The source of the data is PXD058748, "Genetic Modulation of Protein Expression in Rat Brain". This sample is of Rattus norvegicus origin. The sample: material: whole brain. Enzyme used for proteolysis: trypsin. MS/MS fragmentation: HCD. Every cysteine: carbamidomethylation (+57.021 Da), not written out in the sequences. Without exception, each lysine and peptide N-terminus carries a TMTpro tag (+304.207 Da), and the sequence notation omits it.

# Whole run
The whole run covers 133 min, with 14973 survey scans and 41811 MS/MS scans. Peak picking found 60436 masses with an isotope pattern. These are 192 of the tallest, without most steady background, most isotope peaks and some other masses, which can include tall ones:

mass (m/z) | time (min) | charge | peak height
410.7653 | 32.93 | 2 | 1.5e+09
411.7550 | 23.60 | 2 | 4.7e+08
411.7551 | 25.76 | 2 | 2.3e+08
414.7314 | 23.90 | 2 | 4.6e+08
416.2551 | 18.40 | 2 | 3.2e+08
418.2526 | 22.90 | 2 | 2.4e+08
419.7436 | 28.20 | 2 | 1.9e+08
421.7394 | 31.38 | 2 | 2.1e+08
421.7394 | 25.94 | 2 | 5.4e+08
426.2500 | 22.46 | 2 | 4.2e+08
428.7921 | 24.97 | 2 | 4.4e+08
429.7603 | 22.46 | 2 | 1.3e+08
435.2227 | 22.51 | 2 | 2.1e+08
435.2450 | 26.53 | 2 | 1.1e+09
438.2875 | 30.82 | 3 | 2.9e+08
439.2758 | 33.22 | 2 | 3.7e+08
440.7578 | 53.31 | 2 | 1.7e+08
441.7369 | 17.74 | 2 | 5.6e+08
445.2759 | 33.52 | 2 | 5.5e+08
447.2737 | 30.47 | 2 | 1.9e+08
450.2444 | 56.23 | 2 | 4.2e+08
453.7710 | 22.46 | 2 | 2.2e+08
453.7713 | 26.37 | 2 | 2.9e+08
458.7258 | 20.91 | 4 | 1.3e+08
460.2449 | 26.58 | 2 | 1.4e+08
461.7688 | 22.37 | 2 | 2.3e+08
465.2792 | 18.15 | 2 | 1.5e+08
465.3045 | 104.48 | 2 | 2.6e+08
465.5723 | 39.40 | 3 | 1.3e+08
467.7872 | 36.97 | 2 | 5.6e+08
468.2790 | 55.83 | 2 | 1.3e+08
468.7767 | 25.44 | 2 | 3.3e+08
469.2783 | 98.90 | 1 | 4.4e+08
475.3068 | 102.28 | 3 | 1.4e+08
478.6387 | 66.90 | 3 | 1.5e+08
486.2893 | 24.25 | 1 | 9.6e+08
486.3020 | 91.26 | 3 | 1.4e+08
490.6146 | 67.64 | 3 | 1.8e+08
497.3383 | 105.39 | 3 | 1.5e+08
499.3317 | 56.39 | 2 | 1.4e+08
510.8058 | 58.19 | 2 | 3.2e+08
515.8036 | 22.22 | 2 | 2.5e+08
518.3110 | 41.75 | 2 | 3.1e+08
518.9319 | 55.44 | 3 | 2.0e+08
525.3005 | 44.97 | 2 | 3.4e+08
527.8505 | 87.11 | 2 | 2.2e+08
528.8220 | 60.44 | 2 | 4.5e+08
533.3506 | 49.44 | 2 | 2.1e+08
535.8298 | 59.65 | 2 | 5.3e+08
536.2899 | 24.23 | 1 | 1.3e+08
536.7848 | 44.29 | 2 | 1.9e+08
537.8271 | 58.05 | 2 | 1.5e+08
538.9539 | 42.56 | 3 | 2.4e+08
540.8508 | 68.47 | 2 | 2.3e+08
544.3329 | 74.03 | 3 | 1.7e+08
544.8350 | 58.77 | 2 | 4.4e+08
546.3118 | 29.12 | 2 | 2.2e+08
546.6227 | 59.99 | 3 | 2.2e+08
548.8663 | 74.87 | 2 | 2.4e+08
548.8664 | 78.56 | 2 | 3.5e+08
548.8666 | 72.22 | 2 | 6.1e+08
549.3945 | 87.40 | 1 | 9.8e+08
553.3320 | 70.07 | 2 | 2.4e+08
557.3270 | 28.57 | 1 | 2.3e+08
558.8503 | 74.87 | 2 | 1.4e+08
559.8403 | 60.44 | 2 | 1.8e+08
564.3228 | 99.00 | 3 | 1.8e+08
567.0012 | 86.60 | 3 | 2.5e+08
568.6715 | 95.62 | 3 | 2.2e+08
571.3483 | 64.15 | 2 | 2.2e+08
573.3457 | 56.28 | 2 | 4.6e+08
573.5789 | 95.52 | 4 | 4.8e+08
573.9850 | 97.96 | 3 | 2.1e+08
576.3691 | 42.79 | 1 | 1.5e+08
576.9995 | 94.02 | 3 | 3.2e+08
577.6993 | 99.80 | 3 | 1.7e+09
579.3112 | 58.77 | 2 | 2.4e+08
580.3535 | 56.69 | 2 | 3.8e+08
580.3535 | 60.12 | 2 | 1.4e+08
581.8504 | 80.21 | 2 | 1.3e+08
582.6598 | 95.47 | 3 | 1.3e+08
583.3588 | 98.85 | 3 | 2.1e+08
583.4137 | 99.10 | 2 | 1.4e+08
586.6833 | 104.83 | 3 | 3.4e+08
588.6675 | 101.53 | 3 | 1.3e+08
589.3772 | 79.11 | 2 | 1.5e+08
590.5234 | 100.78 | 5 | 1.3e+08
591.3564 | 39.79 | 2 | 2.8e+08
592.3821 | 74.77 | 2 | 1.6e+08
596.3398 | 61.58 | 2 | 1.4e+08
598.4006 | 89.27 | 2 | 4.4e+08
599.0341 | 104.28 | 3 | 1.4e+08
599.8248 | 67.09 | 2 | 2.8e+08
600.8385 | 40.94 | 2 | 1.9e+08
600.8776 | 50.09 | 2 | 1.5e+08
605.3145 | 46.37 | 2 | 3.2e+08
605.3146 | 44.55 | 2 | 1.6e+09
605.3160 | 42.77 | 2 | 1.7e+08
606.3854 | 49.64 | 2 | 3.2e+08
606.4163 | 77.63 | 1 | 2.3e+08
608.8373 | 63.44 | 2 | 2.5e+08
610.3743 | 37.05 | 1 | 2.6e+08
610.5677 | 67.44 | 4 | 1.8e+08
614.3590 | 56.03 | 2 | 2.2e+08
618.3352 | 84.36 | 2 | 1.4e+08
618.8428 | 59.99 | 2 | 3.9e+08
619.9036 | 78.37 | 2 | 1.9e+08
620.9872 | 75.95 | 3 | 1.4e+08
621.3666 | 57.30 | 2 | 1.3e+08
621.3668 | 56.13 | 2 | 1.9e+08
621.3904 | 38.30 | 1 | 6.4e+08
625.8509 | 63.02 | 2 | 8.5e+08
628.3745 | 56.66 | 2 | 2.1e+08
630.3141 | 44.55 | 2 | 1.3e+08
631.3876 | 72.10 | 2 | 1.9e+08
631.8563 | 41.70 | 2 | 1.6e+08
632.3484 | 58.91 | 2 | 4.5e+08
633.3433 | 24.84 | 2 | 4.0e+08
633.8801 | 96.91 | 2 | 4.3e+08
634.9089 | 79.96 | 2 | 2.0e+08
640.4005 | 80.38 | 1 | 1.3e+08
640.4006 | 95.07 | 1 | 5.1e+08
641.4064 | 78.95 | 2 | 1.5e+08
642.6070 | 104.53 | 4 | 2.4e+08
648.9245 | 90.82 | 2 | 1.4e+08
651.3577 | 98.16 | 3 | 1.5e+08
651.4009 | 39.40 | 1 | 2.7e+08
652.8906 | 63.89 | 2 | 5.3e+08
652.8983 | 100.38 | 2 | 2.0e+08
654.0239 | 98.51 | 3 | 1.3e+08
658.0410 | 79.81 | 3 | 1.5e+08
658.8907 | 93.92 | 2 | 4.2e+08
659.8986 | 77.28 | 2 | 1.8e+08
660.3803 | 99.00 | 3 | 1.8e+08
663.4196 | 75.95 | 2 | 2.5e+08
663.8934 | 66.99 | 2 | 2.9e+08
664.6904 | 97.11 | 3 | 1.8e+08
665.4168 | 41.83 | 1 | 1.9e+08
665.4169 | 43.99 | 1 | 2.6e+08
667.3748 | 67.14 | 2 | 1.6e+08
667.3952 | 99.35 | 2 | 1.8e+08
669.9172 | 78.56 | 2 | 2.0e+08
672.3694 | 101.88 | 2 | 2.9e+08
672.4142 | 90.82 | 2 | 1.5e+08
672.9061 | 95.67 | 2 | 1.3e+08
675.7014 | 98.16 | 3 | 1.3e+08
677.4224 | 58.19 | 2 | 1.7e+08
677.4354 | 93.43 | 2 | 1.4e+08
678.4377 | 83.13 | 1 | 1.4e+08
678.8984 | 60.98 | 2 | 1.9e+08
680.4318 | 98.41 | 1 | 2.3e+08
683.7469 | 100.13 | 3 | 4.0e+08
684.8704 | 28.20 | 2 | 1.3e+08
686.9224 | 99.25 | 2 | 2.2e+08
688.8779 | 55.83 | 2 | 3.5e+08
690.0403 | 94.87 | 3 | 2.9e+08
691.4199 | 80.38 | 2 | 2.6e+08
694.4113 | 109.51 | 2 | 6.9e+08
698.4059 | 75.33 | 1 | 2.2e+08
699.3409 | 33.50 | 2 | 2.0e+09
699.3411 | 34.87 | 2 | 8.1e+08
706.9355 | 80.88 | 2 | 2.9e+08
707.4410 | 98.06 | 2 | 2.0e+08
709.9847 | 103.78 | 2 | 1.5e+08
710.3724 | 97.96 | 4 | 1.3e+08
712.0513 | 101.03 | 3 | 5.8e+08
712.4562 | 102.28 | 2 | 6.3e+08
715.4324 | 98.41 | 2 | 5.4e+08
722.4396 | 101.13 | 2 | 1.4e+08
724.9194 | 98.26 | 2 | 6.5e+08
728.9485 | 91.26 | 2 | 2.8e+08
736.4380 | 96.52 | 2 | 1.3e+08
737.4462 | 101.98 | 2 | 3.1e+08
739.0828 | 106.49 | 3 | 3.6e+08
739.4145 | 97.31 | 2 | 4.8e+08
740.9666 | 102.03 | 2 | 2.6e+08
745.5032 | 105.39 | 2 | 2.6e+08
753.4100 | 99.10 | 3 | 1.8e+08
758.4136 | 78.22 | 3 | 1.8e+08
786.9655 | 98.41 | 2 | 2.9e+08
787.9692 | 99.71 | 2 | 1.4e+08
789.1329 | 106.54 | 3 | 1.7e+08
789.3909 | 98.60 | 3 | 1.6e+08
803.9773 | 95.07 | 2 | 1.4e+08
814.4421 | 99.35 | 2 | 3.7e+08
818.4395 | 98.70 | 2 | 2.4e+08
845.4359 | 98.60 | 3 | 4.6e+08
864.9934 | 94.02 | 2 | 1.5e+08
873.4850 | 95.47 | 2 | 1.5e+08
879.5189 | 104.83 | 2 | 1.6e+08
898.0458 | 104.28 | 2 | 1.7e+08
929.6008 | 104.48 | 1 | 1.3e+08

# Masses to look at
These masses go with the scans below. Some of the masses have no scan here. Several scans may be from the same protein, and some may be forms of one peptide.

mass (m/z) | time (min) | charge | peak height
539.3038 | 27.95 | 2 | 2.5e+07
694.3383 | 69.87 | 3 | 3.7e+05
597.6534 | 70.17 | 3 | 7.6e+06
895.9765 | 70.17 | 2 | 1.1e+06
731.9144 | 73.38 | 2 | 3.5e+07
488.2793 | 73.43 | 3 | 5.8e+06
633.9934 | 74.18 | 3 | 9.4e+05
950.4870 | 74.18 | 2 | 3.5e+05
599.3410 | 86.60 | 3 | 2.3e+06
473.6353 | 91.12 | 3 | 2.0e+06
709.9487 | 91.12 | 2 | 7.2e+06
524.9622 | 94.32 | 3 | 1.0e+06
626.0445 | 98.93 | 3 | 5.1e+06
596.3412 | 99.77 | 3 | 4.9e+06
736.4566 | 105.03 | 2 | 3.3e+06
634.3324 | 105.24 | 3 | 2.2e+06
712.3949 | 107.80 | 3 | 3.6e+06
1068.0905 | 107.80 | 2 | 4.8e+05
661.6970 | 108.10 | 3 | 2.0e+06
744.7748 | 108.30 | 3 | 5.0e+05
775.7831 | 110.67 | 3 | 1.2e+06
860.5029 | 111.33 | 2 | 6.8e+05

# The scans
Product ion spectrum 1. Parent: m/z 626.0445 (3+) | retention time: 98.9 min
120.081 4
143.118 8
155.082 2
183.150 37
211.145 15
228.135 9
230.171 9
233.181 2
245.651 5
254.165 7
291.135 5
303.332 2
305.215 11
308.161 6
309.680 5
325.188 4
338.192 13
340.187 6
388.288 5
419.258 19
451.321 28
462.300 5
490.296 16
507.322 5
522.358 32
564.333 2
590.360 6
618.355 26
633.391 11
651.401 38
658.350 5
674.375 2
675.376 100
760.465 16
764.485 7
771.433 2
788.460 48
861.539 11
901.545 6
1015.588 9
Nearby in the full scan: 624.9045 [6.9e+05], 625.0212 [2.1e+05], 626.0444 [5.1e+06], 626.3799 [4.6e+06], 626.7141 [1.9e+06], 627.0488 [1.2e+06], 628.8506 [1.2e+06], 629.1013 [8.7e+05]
ID: NAQGIINPIEAK (confident)
From: Tuftelin-interacting protein 11 (Tfip11, Q5U2Y6)
Ions assigned:
y1 451.321
y2 522.358
y3 651.401
y4 764.485
y5 861.539
b1 419.258
b2 490.296
b3 618.355
b4 675.376
b5 788.460
b6 901.545
b7 1015.588
y3-H2O 633.391
b4-NH3 658.350
b5-NH3 771.433
a2 462.300
a3 590.360
a5 760.465
internal PI-CO 183.150
internal PI 211.145
internal IN 228.135
internal INP 325.188
internal PIE 340.187
cleaved tag 305.215

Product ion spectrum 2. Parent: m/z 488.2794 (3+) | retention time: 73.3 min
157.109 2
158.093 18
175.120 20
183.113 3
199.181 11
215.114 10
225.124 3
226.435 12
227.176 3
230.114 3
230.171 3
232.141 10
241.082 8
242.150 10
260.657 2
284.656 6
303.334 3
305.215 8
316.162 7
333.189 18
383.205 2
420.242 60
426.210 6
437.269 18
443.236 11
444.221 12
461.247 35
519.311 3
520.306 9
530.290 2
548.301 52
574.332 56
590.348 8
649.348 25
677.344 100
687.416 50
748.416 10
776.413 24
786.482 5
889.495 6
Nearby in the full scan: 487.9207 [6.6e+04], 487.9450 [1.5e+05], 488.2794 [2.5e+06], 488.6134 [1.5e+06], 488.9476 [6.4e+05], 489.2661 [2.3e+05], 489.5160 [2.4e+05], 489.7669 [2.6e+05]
ID: DQEVLLQTGR (confident)
From: Rap1 GTPase-GDP dissociation stimulator 1 (Rap1gds1, A0A0G2K1D2)
Ions assigned:
y1 175.120
y2 232.141
y3 333.189
y4 461.247
y5 574.332
y6 687.416
y7 786.482
b1 420.242
b2 548.301
b3 677.344
b4 776.413
b5 889.495
y1-H2O 157.109
y1-NH3 158.093
y2-NH3 215.114
y3-NH3 316.162
y4-H2O 443.236
y4-NH3 444.221
b2-H2O 530.290
a2 520.306
a3 649.348
a4 748.416
internal LL-CO 199.181
internal LL 227.176
internal QT 230.114
internal LQ 242.150
cleaved tag 305.215

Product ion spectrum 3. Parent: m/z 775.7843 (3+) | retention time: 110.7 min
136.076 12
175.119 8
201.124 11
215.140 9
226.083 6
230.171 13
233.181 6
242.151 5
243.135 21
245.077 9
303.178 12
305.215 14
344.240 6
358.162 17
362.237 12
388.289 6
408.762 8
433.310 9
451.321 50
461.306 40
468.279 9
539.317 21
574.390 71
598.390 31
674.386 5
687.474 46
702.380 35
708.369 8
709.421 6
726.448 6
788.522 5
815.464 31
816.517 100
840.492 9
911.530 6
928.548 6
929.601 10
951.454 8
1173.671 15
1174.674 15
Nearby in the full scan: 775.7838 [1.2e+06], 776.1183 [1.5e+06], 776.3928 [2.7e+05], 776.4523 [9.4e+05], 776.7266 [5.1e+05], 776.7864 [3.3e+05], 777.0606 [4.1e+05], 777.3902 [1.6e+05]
ID: GVLLEIEDLQANQFK (confident)
From: IQ motif containing GTPase activating protein 1 (Iqgap1, A0A8I6AJK7)
Ions assigned:
y1 451.321
y2 598.390
y3 726.448
y4 840.492
y5 911.530
b1 362.237
b2 461.306
b3 574.390
b4 687.474
b5 816.517
b6 929.601
b8 1173.671
y3-NH3 709.421
a2 433.310
a5 788.522
internal LE-CO 215.140
internal LQ 242.151
internal LE 243.135
internal ED 245.077
internal IED 358.162
cleaved tag 305.215
b8 M+1 1174.674
Probably mixed in: YAYLLESTMNEYIEQR, 3+, precursor 776.39. Ions: y1 175.119, y2 303.178, b2 539.317, b3 702.380, y5 708.369, b4 815.464, b5 928.548, y7 951.454

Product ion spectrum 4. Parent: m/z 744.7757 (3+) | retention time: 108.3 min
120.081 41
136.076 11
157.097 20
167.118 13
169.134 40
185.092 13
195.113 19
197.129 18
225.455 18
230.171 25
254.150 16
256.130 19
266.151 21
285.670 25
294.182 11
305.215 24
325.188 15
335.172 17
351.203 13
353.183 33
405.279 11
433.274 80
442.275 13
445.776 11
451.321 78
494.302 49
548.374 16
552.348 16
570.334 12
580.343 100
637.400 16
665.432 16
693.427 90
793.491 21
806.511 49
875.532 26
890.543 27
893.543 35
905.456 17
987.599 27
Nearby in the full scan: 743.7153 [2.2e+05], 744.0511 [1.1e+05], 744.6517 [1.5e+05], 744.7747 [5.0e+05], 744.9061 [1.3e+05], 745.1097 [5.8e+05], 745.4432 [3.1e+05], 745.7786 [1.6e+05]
ID: QFLISPPASPPVGWK (confident)
From: Calcipressin-1 (Rcan1, Q6IN33)
Ions assigned:
y1 451.321
y2 637.400
y4 793.491
y5 890.543
y5^2+ 445.776
y6 987.599
y6^2+ 494.302
b1 433.274
b2 580.343
b3 693.427
b4 806.511
b5 893.543
b5-H2O 875.532
a1 405.279
a2 552.348
a3 665.432
internal VG 157.097
internal PP-CO 167.118
internal PV-CO 169.134
internal SP 185.092
internal PP 195.113
internal PV 197.129
internal PVG 254.150
internal PAS 256.130
internal PPA 266.151
internal PPV 294.182
internal PPVG 351.203
internal SPPA 353.183
immonium F 120.081
cleaved tag 305.215

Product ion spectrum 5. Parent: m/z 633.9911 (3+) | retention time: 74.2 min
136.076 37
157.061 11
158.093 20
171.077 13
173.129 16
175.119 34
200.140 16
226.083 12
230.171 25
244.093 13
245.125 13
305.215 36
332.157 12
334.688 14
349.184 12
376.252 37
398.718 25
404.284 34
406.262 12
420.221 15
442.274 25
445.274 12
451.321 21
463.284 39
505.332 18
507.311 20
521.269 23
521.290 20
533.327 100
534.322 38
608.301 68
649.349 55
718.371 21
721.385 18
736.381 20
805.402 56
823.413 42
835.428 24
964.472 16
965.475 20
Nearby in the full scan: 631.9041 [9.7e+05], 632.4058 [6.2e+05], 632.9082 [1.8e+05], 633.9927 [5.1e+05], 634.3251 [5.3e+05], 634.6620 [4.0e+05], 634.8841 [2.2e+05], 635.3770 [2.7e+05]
ID: ASADSSLENLSTASSR (confident)
From: RAS protein activator like 2 (Rasal2, A0A8I6ABU3)
Ions assigned:
y1 175.119
y3 349.184
y4 420.221
y5 521.269
y6 608.301
y7 721.385
y8 835.428
y9 964.472
b1 376.252
b2 463.284
b3 534.322
b4 649.349
b5 736.381
b6 823.413
y1-NH3 158.093
y2-NH3 245.125
y3-NH3 332.157
b2-H2O 445.274
b5-H2O 718.371
b6-H2O 805.402
internal EN-H2O 226.083
internal EN 244.093
cleaved tag 305.215

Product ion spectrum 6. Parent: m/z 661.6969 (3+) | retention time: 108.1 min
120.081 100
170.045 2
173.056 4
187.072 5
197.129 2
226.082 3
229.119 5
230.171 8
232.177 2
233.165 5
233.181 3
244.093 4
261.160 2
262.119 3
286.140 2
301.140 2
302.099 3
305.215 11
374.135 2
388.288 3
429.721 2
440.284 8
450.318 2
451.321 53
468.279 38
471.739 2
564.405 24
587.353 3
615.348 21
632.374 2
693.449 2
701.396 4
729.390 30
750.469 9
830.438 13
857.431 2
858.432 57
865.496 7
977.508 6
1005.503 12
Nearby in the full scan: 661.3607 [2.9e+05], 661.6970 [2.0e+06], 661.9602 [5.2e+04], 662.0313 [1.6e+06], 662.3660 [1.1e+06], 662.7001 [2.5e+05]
ID: YFNEFLDGELK (confident)
From: Exocyst complex component 5 (Exoc5, P97878)
Ions assigned:
y1 451.321
y2 564.405
y3 693.449
y4 750.469
y5 865.496
b1 468.279
b2 615.348
b3 729.390
b4 858.432
b5 1005.503
a1 440.284
a2 587.353
a3 701.396
a4 830.438
a5 977.508
internal DG 173.056
internal GE 187.072
internal NE-H2O 226.082
internal LD 229.119
internal FL-CO 233.165
internal NE 244.093
internal FL 261.160
internal FN 262.119
internal LDG 286.140
internal DGE 302.099
immonium F 120.081
cleaved tag 305.215

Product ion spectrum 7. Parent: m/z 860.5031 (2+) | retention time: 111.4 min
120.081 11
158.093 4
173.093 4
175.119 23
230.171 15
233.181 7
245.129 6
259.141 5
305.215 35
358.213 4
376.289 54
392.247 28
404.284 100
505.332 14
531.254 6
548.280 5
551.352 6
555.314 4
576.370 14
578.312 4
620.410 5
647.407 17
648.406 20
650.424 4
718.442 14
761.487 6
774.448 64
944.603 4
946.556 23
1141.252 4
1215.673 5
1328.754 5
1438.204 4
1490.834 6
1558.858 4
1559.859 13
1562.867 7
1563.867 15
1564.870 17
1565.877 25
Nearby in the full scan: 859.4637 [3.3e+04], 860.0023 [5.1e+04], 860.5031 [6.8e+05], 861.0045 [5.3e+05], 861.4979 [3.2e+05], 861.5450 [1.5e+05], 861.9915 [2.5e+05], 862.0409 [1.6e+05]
ID: SLAAALDILNSATR (confident)
From: F-box only protein 30 (Fbxo30, Q5XI67)
Ions assigned:
y1 175.119
y5 548.280
y7 774.448
y12 1215.673
y13 1328.754
b1 392.247
b2 505.332
b3 576.370
b4 647.407
b5 718.442
b7 946.556
y1-NH3 158.093
y2-NH3 259.141
y5-NH3 531.254
cleaved tag 305.215

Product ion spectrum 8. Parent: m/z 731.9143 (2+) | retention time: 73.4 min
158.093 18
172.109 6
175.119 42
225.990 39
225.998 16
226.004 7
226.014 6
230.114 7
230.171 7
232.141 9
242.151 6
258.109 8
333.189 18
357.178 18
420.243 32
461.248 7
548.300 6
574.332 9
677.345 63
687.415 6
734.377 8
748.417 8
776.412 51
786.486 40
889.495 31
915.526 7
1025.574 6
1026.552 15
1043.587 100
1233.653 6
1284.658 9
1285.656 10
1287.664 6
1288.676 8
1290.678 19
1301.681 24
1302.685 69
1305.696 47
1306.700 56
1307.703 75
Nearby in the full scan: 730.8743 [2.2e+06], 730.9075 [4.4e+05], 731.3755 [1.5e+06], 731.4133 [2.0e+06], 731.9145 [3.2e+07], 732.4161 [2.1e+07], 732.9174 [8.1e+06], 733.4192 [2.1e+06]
The same neutral mass as scan 2, at another charge and at about the same time. Shared peaks include scan 2's b5, y1, y2, y3, y4, y5, y6 and y7.
ID: DQEVLLQTGR (confident)
From: Rap1 GTPase-GDP dissociation stimulator 1 (Rap1gds1, A0A0G2K1D2)
Ions assigned:
y1 175.119
y2 232.141
y3 333.189
y4 461.248
y5 574.332
y6 687.415
y7 786.486
y8 915.526
y9 1043.587
b1 420.243
b2 548.300
b3 677.345
b4 776.412
b5 889.495
y1-NH3 158.093
y9-H2O 1025.574
y9-NH3 1026.552
a4 748.417
internal QT 230.114
internal LQ 242.151
internal QE 258.109
internal QEV 357.178

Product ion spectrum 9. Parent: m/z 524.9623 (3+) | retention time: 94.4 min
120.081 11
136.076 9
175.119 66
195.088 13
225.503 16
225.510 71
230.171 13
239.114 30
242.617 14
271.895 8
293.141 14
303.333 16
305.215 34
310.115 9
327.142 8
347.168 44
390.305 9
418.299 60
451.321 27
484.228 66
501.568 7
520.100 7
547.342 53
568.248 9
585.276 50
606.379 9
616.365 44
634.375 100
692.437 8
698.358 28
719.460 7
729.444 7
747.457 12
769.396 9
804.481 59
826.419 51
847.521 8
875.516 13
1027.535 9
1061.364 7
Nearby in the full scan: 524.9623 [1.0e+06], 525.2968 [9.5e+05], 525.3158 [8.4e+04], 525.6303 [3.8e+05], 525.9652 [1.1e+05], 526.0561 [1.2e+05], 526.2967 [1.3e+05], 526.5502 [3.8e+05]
ID: LESLGALTHGDR (confident)
From: Protein strawberry notch homolog 1 (Sbno1, Q5BJL5)
Ions assigned:
y1 175.119
y3 347.168
y4 484.228
y4^2+ 242.617
y5 585.276
y5^2+ 293.141
y6 698.358
y7 769.396
y8 826.419
b1 418.299
b2 547.342
b3 634.375
b4 747.457
b5 804.481
b6 875.516
y5-NH3 568.248
b3-H2O 616.365
b4-H2O 729.444
a1 390.305
a3 606.379
a4 719.460
a6 847.521
internal HG 195.088
internal TH 239.114
internal HGD 310.115
cleaved tag 305.215

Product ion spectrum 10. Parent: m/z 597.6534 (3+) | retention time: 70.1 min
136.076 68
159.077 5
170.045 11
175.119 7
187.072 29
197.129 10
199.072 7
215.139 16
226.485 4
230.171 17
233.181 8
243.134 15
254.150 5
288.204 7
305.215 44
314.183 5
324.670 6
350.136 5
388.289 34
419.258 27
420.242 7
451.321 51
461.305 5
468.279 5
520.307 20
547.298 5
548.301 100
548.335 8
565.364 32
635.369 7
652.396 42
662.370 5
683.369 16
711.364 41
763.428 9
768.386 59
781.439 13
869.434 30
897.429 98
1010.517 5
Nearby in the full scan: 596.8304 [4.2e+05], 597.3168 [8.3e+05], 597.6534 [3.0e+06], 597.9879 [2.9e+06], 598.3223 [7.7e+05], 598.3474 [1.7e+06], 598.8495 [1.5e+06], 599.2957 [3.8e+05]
ID: NEYGELESNK (confident)
From: Protein-glutamine gamma-glutamyltransferase 2 (Tgm2, Q9WVJ6)
Ions assigned:
y1 451.321
y2 565.364
y3 652.396
y4 781.439
b1 419.258
b2 548.301
b3 711.364
b4 768.386
b5 897.429
b6 1010.517
y2-NH3 548.335
y3-NH3 635.369
y4-H2O 763.428
a2 520.307
a3 683.369
a5 869.434
internal GE-CO 159.077
internal GE 187.072
internal EL-CO 215.139
internal EL 243.134
internal EYG 350.136
immonium Y 136.076
cleaved tag 305.215

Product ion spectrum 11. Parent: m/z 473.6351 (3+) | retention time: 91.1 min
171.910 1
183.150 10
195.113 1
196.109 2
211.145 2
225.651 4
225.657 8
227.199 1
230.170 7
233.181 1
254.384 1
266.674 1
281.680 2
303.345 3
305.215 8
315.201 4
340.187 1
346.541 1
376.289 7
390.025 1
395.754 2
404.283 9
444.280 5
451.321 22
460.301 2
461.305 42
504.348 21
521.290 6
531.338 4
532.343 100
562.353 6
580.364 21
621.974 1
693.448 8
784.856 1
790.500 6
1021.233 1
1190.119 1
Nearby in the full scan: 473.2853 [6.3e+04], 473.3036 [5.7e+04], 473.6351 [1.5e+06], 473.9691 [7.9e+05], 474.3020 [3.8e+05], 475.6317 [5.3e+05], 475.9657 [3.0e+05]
ID: VGAPPLEK (confident)
From: Trifunctional enzyme subunit beta, mitochondrial (Hadhb, Q60587)
Ions assigned:
y1 451.321
y2 580.364
y3 693.448
y4 790.500
y4^2+ 395.754
y5^2+ 444.280
b1 404.283
b2 461.305
b3 532.343
y2-H2O 562.353
y2-H2O^2+ 281.680
a1 376.289
a3 504.348
internal PL-CO 183.150
internal PP 195.113
internal PL 211.145
internal PLE 340.187
cleaved tag 305.215

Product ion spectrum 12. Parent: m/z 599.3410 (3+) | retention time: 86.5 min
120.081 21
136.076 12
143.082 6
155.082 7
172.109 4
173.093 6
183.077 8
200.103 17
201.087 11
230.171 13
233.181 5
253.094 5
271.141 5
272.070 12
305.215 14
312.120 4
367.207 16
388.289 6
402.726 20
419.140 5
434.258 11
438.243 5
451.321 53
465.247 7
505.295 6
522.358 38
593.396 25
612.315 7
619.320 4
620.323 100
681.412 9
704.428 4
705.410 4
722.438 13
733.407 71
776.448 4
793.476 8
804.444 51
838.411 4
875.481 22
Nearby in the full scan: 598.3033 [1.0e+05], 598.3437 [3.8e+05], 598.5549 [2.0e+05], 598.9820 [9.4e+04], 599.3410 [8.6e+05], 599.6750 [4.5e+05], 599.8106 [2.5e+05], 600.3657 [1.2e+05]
ID: EADLAAQAEAAK (confident)
From: Large ribosomal subunit protein uL11m (Mrpl11, A6HZ10)
Ions assigned:
y1 451.321
y2 522.358
y3 593.396
y4 722.438
y5 793.476
b1 434.258
b2 505.295
b3 620.323
b4 733.407
b5 804.444
b6 875.481
y4-H2O 704.428
y4-NH3 705.410
y5-NH3 776.448
internal AA 143.082
internal AQ-CO 172.109
internal AE-CO 173.093
internal AE-H2O 183.077
internal AQ 200.103
internal AE 201.087
internal AAQ 271.141
cleaved tag 305.215

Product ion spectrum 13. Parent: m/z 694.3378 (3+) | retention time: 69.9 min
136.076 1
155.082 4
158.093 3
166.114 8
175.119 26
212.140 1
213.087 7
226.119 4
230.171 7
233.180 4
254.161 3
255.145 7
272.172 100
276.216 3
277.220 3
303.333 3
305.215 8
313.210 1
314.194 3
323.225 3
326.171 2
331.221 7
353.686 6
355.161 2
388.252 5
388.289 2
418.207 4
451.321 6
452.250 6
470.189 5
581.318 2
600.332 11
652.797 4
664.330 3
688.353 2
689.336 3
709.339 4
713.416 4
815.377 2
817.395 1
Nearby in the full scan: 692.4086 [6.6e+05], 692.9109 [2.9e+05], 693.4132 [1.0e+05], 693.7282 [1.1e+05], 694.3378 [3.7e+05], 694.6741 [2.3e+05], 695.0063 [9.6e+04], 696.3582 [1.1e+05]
ID: M(ox)PDLPGAEDEPYDRR (confident)
From: Kynurenine--oxoglutarate transaminase 1 (Kyat1, Q08415)
Ions assigned:
y1 175.119
y2 331.221
y2^2+ 166.114
y5^2+ 353.686
y6^2+ 418.207
y11^2+ 652.797
y12^2+ 709.339
y14^2+ 815.377
b1 452.250
b3 664.330
y1-NH3 158.093
y2-H2O 313.210
y2-NH3 314.194
y5-H2O 688.353
y5-NH3 689.336
y6-H2O 817.395
b3-CH4SO 600.332
b4-CH4SO 713.416
internal PGA 226.119
internal PDL 326.171
internal PGAE 355.161
internal PGAED 470.189
immonium Y 136.076
cleaved tag 305.215

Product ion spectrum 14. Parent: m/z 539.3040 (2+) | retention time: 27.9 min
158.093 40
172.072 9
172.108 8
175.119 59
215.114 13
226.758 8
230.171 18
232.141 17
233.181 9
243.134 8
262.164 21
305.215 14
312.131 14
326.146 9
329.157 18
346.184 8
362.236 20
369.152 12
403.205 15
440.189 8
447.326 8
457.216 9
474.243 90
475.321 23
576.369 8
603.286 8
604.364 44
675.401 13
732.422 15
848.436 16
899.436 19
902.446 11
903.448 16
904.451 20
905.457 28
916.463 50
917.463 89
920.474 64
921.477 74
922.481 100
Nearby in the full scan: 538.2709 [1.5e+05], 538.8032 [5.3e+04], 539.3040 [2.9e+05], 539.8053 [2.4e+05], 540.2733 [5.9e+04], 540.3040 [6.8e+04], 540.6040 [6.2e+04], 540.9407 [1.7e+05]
ID: GLEAGNGR (confident)
From: Prefoldin subunit 3 (Vbp1, A6KU95)
Ions assigned:
y1 175.119
y2 232.141
y3 346.184
y4 403.205
y5 474.243
y6 603.286
b1 362.236
b2 475.321
b3 604.364
b4 675.401
b5 732.422
y1-NH3 158.093
y2-NH3 215.114
y3-NH3 329.157
y5-NH3 457.216
a2 447.326
a3 576.369
cleaved tag 305.215

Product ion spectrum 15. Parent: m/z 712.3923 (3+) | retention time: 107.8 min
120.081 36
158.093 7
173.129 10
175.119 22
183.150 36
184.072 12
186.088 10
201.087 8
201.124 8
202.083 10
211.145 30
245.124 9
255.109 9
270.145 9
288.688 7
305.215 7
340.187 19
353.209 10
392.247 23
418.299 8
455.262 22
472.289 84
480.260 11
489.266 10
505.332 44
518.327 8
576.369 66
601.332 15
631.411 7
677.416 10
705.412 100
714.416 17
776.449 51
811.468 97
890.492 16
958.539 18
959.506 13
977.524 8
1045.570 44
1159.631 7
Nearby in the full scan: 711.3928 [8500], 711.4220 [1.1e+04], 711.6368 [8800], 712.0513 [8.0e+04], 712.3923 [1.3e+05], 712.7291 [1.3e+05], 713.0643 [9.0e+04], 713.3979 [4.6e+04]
ID: SLAEANSLSFPLEPLSR (confident)
From: Similar to 5730405I09Rik protein (Predicted), isoform CRA_b (RGD1565969_predicted, A6KPN3)
Ions assigned:
y1 175.119
y4 472.289
y5 601.332
y6 714.416
y7 811.468
y8 958.539
y9 1045.570
b1 392.247
b2 505.332
b3 576.369
b4 705.412
b5 776.449
b6 890.492
b7 977.524
y1-NH3 158.093
y2-NH3 245.124
y4-NH3 455.262
b7-H2O 959.506
b9-H2O 1159.631
a4 677.416
internal SL-CO 173.129
internal PL-CO 183.150
internal NS-H2O 184.072
internal AN 186.088
internal AE 201.087
internal SL 201.124
internal NS 202.083
internal PL 211.145
internal PLE 340.187
immonium F 120.081
cleaved tag 305.215

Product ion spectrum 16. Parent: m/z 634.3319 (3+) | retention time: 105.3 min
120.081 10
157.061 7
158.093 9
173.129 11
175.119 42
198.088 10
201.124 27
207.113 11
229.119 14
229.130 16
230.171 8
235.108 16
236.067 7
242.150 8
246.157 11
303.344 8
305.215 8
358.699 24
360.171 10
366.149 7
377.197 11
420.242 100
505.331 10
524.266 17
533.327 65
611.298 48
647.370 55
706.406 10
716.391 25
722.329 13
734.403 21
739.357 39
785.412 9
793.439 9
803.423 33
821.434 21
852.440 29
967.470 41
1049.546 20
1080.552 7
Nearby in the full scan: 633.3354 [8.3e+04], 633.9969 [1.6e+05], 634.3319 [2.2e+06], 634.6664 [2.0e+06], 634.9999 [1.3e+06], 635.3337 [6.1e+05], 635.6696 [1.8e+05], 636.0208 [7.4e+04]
ID: DLNSSIDLQSFMAR (confident)
From: Isoform 4 of Ras/Rap GTPase-activating protein SynGAP (Syngap1, Q9QUH6-4) (or a close relative)
Ions assigned:
y1 175.119
y2 246.157
y3 377.197
y4 524.266
y5 611.298
y6 739.357
y7 852.440
y8 967.470
y9 1080.552
b1 420.242
b2 533.327
b3 647.370
b4 734.403
b5 821.434
b7 1049.546
y1-NH3 158.093
y2-NH3 229.130
y3-NH3 360.171
y6-NH3 722.329
b4-H2O 716.391
b5-H2O 803.423
a2 505.331
a4 706.406
a5 793.439
internal SI-CO 173.129
internal SI 201.124
internal SF-CO 207.113
internal ID 229.119
internal SF 235.108
internal LQ 242.150
internal SFM 366.149
immonium F 120.081
cleaved tag 305.215

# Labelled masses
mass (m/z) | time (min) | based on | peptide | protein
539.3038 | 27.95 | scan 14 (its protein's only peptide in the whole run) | GLEAGNGR | Vbp1 (rests on one peptide)
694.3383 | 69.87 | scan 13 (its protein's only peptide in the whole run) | M(ox)PDLPGAEDEPYDRR | Kyat1 (rests on one peptide)
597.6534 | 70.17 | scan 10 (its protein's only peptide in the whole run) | NEYGELESNK | Tgm2 (rests on one peptide)
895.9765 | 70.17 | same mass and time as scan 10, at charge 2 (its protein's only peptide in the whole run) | NEYGELESNK | Tgm2 (rests on one peptide)
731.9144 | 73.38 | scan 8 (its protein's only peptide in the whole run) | DQEVLLQTGR | Rap1gds1 (rests on one peptide)
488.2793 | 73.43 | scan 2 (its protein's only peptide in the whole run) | DQEVLLQTGR | Rap1gds1 (rests on one peptide)
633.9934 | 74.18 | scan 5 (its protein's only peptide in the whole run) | ASADSSLENLSTASSR | Rasal2 (rests on one peptide)
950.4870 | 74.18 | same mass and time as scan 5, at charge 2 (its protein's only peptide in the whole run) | ASADSSLENLSTASSR | Rasal2 (rests on one peptide)
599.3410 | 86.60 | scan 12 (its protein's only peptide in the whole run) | EADLAAQAEAAK | Mrpl11 (rests on one peptide)
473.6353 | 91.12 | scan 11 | VGAPPLEK | Hadhb
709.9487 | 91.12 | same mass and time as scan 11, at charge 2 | VGAPPLEK | Hadhb
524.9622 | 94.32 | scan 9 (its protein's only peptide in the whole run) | LESLGALTHGDR | Sbno1 (rests on one peptide)
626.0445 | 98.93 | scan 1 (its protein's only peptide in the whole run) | NAQGIINPIEAK | Tfip11 (rests on one peptide)
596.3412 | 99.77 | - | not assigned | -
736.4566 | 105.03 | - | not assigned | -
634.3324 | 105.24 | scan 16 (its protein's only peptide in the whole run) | DLNSSIDLQSFMAR | Syngap1 (or a close relative) (rests on one peptide)
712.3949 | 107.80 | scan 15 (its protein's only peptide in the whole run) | SLAEANSLSFPLEPLSR | Similar to 5730405I09Rik protein (Predicted), isoform CRA_b (A6KPN3) (rests on one peptide)
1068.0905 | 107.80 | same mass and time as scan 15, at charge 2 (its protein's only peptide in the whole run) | SLAEANSLSFPLEPLSR | Similar to 5730405I09Rik protein (Predicted), isoform CRA_b (A6KPN3) (rests on one peptide)
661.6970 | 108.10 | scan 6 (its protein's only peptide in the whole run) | YFNEFLDGELK | Exoc5 (rests on one peptide)
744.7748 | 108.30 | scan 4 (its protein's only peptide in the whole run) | QFLISPPASPPVGWK | Rcan1 (rests on one peptide)
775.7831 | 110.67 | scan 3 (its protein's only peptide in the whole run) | GVLLEIEDLQANQFK | Iqgap1 (rests on one peptide)
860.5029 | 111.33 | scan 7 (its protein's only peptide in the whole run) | SLAAALDILNSATR | Fbxo30 (rests on one peptide)